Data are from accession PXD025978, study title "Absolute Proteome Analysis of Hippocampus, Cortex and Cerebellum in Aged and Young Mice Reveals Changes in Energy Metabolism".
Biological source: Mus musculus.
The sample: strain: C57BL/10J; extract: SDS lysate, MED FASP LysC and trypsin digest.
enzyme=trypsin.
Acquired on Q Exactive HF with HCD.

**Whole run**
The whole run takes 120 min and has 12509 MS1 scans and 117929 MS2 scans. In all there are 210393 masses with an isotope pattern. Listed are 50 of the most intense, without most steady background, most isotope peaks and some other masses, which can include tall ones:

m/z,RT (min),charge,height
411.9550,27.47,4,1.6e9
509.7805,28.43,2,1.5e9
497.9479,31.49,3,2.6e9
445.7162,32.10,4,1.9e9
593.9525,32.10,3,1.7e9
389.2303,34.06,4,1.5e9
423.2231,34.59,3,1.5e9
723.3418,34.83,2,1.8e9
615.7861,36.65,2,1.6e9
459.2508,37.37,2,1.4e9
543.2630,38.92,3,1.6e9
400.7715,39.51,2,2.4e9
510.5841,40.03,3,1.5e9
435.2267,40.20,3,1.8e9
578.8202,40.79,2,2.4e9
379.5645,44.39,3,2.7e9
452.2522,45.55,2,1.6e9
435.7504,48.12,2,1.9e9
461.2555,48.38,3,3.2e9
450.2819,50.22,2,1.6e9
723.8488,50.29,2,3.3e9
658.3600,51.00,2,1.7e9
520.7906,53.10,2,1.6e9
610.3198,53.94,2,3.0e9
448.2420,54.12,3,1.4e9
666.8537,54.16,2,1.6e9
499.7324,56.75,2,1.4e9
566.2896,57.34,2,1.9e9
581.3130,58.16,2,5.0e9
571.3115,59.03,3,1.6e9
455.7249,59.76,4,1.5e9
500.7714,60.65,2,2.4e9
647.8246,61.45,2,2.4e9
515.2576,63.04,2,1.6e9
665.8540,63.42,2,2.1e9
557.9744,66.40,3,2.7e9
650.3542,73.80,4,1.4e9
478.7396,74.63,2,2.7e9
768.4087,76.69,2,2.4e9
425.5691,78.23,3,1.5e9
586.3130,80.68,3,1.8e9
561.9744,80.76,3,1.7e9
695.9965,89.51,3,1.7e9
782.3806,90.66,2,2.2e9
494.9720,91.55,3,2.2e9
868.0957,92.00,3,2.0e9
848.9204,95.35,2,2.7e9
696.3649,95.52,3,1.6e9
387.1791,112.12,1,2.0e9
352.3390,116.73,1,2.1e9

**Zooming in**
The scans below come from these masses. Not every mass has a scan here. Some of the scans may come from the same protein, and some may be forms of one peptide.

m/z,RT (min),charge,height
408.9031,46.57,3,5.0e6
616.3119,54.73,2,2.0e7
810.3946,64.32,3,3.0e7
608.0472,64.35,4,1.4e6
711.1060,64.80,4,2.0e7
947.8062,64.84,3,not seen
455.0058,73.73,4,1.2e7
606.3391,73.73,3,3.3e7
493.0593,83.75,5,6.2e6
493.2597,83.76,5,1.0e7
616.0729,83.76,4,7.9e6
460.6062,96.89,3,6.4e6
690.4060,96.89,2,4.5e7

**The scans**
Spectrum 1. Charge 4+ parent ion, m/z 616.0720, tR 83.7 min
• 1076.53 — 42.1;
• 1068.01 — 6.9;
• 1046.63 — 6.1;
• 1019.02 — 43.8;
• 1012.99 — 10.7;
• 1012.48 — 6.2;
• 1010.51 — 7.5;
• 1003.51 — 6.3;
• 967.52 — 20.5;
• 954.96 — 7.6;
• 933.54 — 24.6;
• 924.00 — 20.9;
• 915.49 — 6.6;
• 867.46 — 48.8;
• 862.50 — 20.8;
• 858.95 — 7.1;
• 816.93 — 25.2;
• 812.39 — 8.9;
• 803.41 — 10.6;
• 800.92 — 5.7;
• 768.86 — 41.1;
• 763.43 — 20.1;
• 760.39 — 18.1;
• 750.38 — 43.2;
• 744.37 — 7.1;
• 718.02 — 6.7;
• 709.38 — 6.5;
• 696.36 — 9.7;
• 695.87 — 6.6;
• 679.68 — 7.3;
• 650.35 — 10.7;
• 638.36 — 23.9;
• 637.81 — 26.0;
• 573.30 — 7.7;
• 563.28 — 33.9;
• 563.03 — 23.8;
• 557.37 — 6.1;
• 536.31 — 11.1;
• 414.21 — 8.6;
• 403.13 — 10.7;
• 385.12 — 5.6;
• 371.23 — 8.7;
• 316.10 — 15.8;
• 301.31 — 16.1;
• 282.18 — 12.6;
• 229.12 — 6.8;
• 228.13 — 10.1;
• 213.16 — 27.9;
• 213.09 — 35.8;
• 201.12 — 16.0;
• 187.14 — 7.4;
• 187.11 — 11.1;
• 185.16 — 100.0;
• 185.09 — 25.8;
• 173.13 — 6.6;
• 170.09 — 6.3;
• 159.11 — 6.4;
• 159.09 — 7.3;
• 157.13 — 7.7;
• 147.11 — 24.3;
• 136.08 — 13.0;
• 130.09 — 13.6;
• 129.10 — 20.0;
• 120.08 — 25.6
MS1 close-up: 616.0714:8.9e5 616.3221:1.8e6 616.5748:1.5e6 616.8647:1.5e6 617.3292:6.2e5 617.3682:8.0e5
Peaks accounted for:
147.11,y1
638.36,y10++
695.87,y11++
760.39,y12++
816.93,y13++
867.46,y14++
924.00,y15++
967.52,y16++
1019.02,y17++
679.68,y17+++
1076.53,y18++
718.02,y18+++
750.38,y19+++
563.03,y19++++
213.16,b2
129.10,y1-H2O
130.09,y1-NH3
201.12,y2-NH3
858.95,y14-NH3++
915.49,y15-NH3++
1010.51,y17-NH3++
1068.01,y18-NH3++
185.16,a2
185.09,internal PD-CO
213.09,internal PD
316.10,internal PDC
403.13,internal PDCS
120.08,Imm-F
136.08,Imm-Y
563.28,y19++++ iso1
Leading candidate: VIPDCSLTLEDFVRYRHQAAK (99%)

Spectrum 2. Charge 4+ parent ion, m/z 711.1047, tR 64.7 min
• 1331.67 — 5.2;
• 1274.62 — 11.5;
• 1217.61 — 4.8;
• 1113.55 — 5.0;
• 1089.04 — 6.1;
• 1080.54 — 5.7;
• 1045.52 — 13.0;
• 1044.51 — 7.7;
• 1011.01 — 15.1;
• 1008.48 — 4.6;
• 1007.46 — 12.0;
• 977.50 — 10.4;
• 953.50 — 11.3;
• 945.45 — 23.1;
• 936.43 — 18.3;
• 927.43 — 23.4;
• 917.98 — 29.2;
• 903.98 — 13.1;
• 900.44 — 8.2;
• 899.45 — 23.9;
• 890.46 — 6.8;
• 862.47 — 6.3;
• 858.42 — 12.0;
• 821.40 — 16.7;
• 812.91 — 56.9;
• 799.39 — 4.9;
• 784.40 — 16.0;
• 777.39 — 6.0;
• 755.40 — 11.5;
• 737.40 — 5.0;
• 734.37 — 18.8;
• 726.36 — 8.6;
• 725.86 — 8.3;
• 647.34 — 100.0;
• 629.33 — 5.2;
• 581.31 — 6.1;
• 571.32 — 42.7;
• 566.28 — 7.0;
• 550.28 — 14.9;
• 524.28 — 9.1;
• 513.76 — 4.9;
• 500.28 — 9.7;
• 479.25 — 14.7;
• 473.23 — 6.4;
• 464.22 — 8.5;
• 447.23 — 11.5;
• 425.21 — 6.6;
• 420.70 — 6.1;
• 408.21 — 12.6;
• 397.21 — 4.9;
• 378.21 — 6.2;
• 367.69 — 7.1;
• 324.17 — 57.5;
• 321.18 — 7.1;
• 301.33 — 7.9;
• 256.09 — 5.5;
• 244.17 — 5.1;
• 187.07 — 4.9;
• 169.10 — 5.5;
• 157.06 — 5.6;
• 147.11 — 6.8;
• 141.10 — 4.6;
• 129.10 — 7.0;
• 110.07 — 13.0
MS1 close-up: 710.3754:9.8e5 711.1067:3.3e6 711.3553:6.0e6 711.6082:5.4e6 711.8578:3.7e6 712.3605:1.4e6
Peaks accounted for:
147.11,y1
321.18,y3
408.21,y4
479.25,y5
550.28,y6
647.34,y7
324.17,y7++
734.37,y8
367.69,y8++
821.40,y9
936.43,y10
1007.46,y11
1217.61,y13
1274.62,y14
799.39,y17++
899.45,y19++
500.28,b4
571.32,b5
755.40,b7
378.21,b7++
858.42,b8
945.45,b9
473.23,b9++
1044.51,b10
566.28,b11++
1331.67,b13
784.40,b15++
812.91,b16++
917.98,b18++
953.50,b19++
1011.01,b20++
129.10,y1-H2O
629.33,y7-H2O
890.46,y19-H2O++
737.40,b7-H2O
420.70,b8-H2O++
927.43,b9-H2O
464.22,b9-H2O++
513.76,b10-H2O++
1113.55,b11-H2O
725.86,b14-H2O++
1045.52,b21-H2O++
1089.04,b22-H2O++
141.10,internal AP-CO
169.10,internal AP
187.07,internal AD
397.21,internal PIAD
425.21,internal SISH
110.07,Imm-H
726.36,b14-H2O++ iso1
Leading candidate: RLTEAPSCSVSISHVGPIADSSPAASSSK (99%)

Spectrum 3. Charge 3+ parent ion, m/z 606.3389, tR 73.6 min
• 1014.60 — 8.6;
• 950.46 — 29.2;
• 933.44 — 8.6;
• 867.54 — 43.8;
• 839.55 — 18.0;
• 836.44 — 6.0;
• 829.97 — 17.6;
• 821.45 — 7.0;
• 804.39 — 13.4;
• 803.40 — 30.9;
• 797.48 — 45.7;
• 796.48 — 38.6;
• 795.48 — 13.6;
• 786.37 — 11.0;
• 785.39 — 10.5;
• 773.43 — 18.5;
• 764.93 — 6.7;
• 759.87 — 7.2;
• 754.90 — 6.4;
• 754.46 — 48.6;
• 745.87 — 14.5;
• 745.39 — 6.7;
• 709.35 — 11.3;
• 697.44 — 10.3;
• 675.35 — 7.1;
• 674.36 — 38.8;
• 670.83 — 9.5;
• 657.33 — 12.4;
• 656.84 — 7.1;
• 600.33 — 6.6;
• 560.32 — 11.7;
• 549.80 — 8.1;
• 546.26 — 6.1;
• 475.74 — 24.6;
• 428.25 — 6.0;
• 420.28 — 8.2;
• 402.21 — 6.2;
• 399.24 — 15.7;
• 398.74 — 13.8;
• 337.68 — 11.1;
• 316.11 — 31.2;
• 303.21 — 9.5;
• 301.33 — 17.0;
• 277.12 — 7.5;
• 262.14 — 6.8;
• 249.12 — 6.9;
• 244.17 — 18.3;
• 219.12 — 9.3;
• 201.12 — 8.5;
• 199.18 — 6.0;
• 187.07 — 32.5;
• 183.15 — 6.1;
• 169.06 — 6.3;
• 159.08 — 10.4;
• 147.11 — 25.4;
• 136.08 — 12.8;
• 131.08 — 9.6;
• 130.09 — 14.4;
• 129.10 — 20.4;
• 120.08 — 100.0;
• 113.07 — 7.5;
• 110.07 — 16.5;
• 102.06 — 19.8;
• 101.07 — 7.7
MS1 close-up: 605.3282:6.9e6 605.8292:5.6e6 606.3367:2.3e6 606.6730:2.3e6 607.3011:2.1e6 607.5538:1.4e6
Peaks accounted for:
147.11,y1
303.21,y2
560.32,y4
674.36,y5
337.68,y5++
803.40,y6
402.21,y6++
950.46,y7
475.74,y7++
773.43,y13++
829.97,y14++
159.08,b2
697.44,b7
754.46,b8
867.54,b9
1014.60,b10
129.10,y1-H2O
130.09,y1-NH3
657.33,y5-NH3
785.39,y6-H2O
786.37,y6-NH3
933.44,y7-NH3
764.93,y13-NH3++
821.45,y14-NH3++
131.08,a2
244.17,a3
600.33,parent-H2O+++
249.12,internal FE-CO
277.12,internal FE
101.07,Imm-Q
102.06,Imm-E
120.08,Imm-F
Leading candidate: GTLGRLVGIFENQERK (99%)

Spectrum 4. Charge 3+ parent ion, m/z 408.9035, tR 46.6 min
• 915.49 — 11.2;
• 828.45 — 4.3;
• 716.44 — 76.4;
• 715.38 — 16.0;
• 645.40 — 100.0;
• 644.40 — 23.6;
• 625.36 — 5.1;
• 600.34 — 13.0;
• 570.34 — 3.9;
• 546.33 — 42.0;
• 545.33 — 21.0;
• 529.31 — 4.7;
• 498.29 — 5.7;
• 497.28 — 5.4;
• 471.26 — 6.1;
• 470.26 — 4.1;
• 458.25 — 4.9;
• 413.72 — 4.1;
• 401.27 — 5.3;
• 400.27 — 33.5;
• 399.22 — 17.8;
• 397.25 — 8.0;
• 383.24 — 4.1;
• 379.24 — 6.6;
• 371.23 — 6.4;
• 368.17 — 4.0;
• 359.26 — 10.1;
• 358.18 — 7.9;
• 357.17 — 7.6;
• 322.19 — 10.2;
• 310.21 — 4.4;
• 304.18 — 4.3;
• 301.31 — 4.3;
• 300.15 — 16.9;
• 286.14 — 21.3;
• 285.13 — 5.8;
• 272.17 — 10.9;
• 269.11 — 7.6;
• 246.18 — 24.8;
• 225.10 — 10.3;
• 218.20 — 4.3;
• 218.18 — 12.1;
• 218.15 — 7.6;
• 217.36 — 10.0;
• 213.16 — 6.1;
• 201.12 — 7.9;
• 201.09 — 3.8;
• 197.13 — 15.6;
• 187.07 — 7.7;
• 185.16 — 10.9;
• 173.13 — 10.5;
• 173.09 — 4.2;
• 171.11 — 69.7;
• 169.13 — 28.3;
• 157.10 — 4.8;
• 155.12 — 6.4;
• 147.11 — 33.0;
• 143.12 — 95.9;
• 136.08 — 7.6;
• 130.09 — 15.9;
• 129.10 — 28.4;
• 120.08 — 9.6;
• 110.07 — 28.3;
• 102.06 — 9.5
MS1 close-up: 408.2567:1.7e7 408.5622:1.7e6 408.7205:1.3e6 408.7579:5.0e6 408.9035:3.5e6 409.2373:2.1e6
Peaks accounted for:
147.11,y1
400.27,y3
529.31,y4
600.34,y5
715.38,y6
358.18,y6++
828.45,y7
915.49,y8
458.25,y8++
197.13,b2
310.21,b3
397.25,b4
625.36,b6
129.10,y1-H2O
130.09,y1-NH3
383.24,y3-NH3
379.24,b4-H2O
169.13,a2
300.15,internal IDA
102.06,Imm-E
Leading candidate: PVLSIDAEPRK (99%)

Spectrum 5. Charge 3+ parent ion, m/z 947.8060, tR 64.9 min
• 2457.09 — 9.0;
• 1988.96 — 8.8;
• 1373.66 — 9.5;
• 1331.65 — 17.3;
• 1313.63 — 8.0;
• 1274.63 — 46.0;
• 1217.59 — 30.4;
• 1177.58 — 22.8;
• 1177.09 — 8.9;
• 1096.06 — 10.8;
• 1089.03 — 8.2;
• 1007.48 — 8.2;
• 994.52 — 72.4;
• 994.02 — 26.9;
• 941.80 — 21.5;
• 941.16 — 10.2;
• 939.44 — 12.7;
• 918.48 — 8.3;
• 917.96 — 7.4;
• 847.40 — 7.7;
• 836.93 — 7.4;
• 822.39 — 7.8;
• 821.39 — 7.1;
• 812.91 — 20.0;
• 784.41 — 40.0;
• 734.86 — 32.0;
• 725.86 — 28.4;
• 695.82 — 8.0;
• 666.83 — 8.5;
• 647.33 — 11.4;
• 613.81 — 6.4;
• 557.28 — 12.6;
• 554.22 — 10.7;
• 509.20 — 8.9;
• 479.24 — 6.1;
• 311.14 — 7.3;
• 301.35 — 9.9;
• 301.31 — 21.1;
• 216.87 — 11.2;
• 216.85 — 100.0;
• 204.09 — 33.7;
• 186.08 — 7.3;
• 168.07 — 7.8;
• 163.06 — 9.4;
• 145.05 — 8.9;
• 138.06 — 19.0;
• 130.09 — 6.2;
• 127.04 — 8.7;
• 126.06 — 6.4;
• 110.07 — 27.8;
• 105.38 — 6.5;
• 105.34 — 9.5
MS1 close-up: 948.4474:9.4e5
Same neutral mass as scan 2, in a different charge state and at about the same time. The peaks in common include scan 2's b15++, b16++, y5, y7, y9, y11, y13 and y14.
Peaks accounted for:
479.24,y5
647.33,y7
821.39,y9
1007.48,y11
1217.59,y13
1274.63,y14
1331.65,b13
734.86,b14++
784.41,b15++
812.91,b16++
917.96,b18++
130.09,y1-NH3
557.28,b11-H2O++
613.81,b12-H2O++
1313.63,b13-H2O
725.86,b14-H2O++
1089.03,b22-H2O++
941.80,parent-H2O+++
110.07,Imm-H
Leading candidate: RLTEAPSCSVSISHVGPIADSSPAASSSK (90%)

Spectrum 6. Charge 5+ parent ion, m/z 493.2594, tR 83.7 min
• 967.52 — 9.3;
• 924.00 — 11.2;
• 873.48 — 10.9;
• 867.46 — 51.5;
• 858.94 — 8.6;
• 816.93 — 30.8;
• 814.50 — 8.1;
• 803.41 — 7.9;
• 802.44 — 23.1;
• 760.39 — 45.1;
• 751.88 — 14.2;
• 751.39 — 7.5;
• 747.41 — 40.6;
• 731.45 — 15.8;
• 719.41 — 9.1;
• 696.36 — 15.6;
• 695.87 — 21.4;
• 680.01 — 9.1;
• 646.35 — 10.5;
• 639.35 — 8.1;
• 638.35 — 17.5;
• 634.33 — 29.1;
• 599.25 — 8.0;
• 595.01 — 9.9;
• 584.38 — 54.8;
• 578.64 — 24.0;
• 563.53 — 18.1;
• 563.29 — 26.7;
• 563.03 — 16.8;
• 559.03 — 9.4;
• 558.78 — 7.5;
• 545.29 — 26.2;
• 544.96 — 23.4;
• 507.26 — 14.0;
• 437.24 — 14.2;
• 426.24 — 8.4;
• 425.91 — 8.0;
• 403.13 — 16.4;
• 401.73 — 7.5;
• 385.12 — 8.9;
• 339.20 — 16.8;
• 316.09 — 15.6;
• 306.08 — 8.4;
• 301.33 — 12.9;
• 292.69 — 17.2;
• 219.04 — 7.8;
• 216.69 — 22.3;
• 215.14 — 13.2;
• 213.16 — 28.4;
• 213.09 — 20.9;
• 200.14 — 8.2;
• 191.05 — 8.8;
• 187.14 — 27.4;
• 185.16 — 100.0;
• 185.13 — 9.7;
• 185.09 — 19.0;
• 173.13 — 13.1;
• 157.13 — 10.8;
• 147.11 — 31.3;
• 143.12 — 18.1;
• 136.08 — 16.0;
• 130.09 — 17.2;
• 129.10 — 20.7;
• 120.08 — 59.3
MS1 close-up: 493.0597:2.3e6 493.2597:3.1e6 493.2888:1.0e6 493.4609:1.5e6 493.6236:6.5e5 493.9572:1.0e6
Peaks accounted for:
147.11,y1
873.48,y7
437.24,y7++
638.35,y10++
425.91,y10+++
695.87,y11++
760.39,y12++
507.26,y12+++
816.93,y13++
544.96,y13+++
867.46,y14++
578.64,y14+++
924.00,y15++
967.52,y16++
213.16,b2
129.10,y1-H2O
130.09,y1-NH3
200.14,y2-H2O
751.39,y12-H2O++
751.88,y12-NH3++
858.94,y14-NH3++
185.16,a2
185.09,internal PD-CO
187.14,internal LT-CO
191.05,internal CS
213.09,internal PD
215.14,internal LT
219.04,internal DC
306.08,internal DCS
316.09,internal PDC
403.13,internal PDCS
120.08,Imm-F
136.08,Imm-Y
426.24,y10+++ iso1
545.29,y13+++ iso1
Leading candidate: VIPDCSLTLEDFVRYRHQAAK isolated at M+1 (99%)

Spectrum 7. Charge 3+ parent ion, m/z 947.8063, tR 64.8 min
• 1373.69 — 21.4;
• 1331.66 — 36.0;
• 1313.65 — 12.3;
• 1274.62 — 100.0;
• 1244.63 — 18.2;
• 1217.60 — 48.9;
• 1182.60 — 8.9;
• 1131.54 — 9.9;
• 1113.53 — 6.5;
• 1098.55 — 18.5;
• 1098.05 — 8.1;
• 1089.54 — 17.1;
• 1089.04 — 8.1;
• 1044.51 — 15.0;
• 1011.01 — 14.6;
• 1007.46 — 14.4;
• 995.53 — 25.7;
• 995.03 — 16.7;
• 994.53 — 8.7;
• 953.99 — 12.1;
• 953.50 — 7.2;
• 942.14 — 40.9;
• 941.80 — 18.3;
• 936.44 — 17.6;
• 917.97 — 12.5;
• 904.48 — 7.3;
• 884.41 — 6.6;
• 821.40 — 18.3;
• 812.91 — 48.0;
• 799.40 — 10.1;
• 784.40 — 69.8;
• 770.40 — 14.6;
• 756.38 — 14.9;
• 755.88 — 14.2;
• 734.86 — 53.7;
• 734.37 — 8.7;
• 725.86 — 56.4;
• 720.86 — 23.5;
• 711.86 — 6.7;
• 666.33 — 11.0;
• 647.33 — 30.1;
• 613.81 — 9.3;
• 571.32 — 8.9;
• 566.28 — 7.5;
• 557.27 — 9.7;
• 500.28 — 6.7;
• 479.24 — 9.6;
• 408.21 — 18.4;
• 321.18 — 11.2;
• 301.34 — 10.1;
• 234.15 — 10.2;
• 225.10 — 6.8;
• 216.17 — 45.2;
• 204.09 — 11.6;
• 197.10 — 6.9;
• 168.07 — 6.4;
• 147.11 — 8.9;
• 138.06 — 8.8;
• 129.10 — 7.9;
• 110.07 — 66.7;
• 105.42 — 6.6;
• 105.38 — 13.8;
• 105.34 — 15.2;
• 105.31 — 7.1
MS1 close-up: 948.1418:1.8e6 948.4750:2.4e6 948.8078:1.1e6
The same precursor as scan 5 and at about the same time. Shared peaks include that scan's b16++, b18++, y5, y7, y9, y11, y13 and y14.
Peaks accounted for:
147.11,y1
234.15,y2
321.18,y3
408.21,y4
479.24,y5
647.33,y7
734.37,y8
821.40,y9
1007.46,y11
1217.60,y13
1274.62,y14
1373.69,y15
755.88,y16++
799.40,y17++
500.28,b4
571.32,b5
1044.51,b10
1131.54,b11
566.28,b11++
1244.63,b12
1331.66,b13
666.33,b13++
734.86,b14++
784.40,b15++
812.91,b16++
917.97,b18++
953.50,b19++
1011.01,b20++
1098.05,b22++
129.10,y1-H2O
1113.53,b11-H2O
557.27,b11-H2O++
613.81,b12-H2O++
1313.65,b13-H2O
725.86,b14-H2O++
1089.04,b22-H2O++
941.80,parent-H2O+++
942.14,parent-NH3+++
197.10,internal SH-CO
225.10,internal SH
110.07,Imm-H
756.38,y16++ iso1
953.99,b19++ iso1
1089.54,b22-H2O++ iso1
1098.55,b22++ iso1
Leading candidate: RLTEAPSCSVSISHVGPIADSSPAASSSK (99%)

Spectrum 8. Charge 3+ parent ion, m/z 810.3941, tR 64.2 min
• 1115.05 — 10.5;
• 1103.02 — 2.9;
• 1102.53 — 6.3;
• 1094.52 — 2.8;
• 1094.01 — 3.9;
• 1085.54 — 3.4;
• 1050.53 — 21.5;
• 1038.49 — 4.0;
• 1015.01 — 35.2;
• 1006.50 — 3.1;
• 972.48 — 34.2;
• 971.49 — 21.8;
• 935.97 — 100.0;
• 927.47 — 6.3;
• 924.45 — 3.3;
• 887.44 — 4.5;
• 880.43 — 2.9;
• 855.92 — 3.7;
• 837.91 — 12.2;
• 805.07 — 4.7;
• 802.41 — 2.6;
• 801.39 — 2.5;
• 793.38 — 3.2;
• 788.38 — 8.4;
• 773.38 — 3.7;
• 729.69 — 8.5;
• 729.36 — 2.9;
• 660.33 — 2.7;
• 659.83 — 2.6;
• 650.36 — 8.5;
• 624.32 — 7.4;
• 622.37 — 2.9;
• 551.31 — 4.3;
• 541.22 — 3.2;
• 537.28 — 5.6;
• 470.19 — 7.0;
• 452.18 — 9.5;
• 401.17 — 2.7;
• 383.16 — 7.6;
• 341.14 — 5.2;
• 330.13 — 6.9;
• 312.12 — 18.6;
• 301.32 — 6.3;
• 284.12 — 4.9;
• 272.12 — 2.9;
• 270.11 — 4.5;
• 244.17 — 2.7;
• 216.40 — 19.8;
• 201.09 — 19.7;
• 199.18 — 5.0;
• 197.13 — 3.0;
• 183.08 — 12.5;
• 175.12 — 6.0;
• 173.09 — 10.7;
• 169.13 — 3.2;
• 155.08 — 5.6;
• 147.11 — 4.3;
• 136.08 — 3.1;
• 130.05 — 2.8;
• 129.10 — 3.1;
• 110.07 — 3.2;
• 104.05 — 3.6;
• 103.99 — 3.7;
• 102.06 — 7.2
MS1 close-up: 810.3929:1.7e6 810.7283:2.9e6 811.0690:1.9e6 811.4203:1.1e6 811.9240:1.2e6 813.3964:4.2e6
Peaks accounted for:
175.12,y1
659.83,y11++
788.38,y13++
837.91,y14++
887.44,y15++
935.97,y16++
971.49,y17++
1015.01,y18++
1050.53,y19++
1115.05,y20++
201.09,b2
330.13,b3
401.17,b4
1085.54,y9-NH3
927.47,y16-NH3++
1006.50,y18-NH3++
183.08,b2-H2O
312.12,b3-H2O
383.16,b4-H2O
470.19,b5-H2O
541.22,b6-H2O
102.06,a1
173.09,a2
169.13,internal PV-CO
197.13,internal PV
272.12,internal AEA
660.33,y11++ iso1
Leading candidate: EAEASAPVVQEESSINRAAWER (90%)

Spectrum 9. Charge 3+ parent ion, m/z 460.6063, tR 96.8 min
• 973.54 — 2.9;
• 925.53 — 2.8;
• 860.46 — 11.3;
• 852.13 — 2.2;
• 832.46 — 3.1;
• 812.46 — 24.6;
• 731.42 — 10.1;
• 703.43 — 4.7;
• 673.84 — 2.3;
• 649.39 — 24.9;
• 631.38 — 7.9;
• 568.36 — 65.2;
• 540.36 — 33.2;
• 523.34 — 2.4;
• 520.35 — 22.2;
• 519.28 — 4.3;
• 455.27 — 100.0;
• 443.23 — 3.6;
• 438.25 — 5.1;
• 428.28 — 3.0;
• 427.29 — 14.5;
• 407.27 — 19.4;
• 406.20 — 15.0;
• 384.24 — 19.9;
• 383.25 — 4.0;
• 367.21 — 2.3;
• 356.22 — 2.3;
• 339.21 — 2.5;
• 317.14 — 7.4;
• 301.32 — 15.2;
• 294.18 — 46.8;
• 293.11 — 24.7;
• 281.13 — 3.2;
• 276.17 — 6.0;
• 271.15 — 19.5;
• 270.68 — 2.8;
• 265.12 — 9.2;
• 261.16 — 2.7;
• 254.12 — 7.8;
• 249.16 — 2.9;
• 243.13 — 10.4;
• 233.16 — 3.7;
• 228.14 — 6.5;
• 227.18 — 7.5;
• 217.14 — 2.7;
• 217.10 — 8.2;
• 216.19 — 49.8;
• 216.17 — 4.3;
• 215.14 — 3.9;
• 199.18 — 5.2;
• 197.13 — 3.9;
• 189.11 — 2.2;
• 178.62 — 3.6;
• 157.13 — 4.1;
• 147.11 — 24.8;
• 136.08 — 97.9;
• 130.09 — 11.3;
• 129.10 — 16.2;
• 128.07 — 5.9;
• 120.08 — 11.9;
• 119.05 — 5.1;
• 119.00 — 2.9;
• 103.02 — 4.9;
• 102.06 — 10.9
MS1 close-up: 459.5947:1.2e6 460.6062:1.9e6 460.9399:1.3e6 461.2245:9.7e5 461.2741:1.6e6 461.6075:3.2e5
Peaks accounted for:
147.11,y1
294.18,y2
407.27,y3
520.35,y4
649.39,y5
812.46,y6
925.53,y7
271.15,b2
384.24,b3
455.27,b4
228.14,b4++
568.36,b5
731.42,b6
860.46,b7
973.54,b8
129.10,y1-H2O
130.09,y1-NH3
631.38,y5-H2O
254.12,b2-NH3
367.21,b3-NH3
438.25,b4-NH3
276.17,b5-NH3++
540.36,a5
703.43,a6
832.46,a7
199.18,internal LL-CO
215.14,internal EL-CO
227.18,internal LL
233.16,internal LF-CO
243.13,internal EL
261.16,internal LF
265.12,internal YE-CO
293.11,internal YE
356.22,internal ELL
406.20,internal IYE
519.28,internal IYEL
102.06,Imm-E
120.08,Imm-F
136.08,Imm-Y
Leading candidate: NRIAIYELLFK (99%)

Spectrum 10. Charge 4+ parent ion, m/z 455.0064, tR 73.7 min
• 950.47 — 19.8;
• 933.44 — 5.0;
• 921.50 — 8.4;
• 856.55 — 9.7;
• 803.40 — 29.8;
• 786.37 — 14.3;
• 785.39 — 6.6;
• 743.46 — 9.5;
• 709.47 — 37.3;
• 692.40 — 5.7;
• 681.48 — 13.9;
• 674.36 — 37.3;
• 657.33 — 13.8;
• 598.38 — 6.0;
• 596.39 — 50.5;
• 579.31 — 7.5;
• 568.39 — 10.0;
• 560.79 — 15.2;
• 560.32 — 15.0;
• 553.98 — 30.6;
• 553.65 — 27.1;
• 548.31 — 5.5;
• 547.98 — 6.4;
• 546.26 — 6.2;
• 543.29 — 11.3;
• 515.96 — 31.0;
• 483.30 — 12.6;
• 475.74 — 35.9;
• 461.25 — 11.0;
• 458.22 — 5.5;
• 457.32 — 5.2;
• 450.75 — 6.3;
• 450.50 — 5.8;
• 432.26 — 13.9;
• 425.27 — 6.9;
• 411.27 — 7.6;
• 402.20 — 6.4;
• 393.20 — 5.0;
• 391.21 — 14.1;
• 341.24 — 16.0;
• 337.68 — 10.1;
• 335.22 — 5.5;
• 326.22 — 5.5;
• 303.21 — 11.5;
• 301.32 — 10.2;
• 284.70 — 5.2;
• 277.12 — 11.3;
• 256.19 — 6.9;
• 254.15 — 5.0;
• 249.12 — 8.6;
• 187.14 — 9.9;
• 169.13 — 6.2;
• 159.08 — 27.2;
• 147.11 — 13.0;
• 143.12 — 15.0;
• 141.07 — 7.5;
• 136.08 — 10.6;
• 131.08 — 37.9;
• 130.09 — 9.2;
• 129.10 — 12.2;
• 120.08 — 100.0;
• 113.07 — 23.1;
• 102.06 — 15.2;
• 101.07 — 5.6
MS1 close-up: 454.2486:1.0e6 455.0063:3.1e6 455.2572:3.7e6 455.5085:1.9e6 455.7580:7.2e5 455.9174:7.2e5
Same neutral mass as scan 3, at another charge and at about the same time. The peaks in common include that scan's y2, y4, y5, y5++, y6, y6++, y7 and y7++.
Peaks accounted for:
147.11,y1
303.21,y2
432.26,y3
560.32,y4
674.36,y5
337.68,y5++
803.40,y6
402.20,y6++
950.47,y7
475.74,y7++
560.79,y9++
515.96,y13+++
553.65,y14+++
159.08,b2
129.10,y1-H2O
130.09,y1-NH3
543.29,y4-NH3
657.33,y5-NH3
785.39,y6-H2O
786.37,y6-NH3
393.20,y6-H2O++
933.44,y7-NH3
141.07,b2-H2O
254.15,b3-H2O
425.27,b9-H2O++
131.08,a2
450.50,parent-H2O++++
450.75,parent-NH3++++
249.12,internal FE-CO
277.12,internal FE
101.07,Imm-Q
102.06,Imm-E
120.08,Imm-F
553.98,y14+++ iso1
Leading candidate: GTLGRLVGIFENQERK (99%)

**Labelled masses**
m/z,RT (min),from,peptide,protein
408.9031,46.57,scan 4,PVLSIDAEPRK,Champ1
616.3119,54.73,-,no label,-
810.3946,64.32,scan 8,EAEASAPVVQEESSINRAAWER,Phf24
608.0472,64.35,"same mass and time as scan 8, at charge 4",EAEASAPVVQEESSINRAAWER,Phf24
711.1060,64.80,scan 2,RLTEAPSCSVSISHVGPIADSSPAASSSK,Phf24
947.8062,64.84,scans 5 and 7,RLTEAPSCSVSISHVGPIADSSPAASSSK,Phf24
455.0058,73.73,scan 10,GTLGRLVGIFENQERK,Small ribosomal subunit protein eS10 (A0A3B2W864)
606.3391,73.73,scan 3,GTLGRLVGIFENQERK,Small ribosomal subunit protein eS10 (A0A3B2W864)
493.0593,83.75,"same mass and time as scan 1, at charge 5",VIPDCSLTLEDFVRYRHQAAK,Phf24
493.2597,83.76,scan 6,VIPDCSLTLEDFVRYRHQAAK isolated at M+1,Phf24
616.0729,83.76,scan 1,VIPDCSLTLEDFVRYRHQAAK,Phf24
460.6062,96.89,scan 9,NRIAIYELLFK,Small ribosomal subunit protein eS10 (A0A3B2W864)
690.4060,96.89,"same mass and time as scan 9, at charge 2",NRIAIYELLFK,Small ribosomal subunit protein eS10 (A0A3B2W864)

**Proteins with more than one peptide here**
- Scans 1, 2, 5, 6, 7 and 8: 3 peptides of PHD finger protein 24 (Phf24, Q80TL4). These scans cover residues 60-81, 212-232 and 327-355 of its 400 residues.
- Scans 3, 9 and 10: 2 peptides of Small ribosomal subunit protein eS10 (Gm49804, A0A3B2W864). These scans cover residues 7-17 and 194-209 of its 287 residues.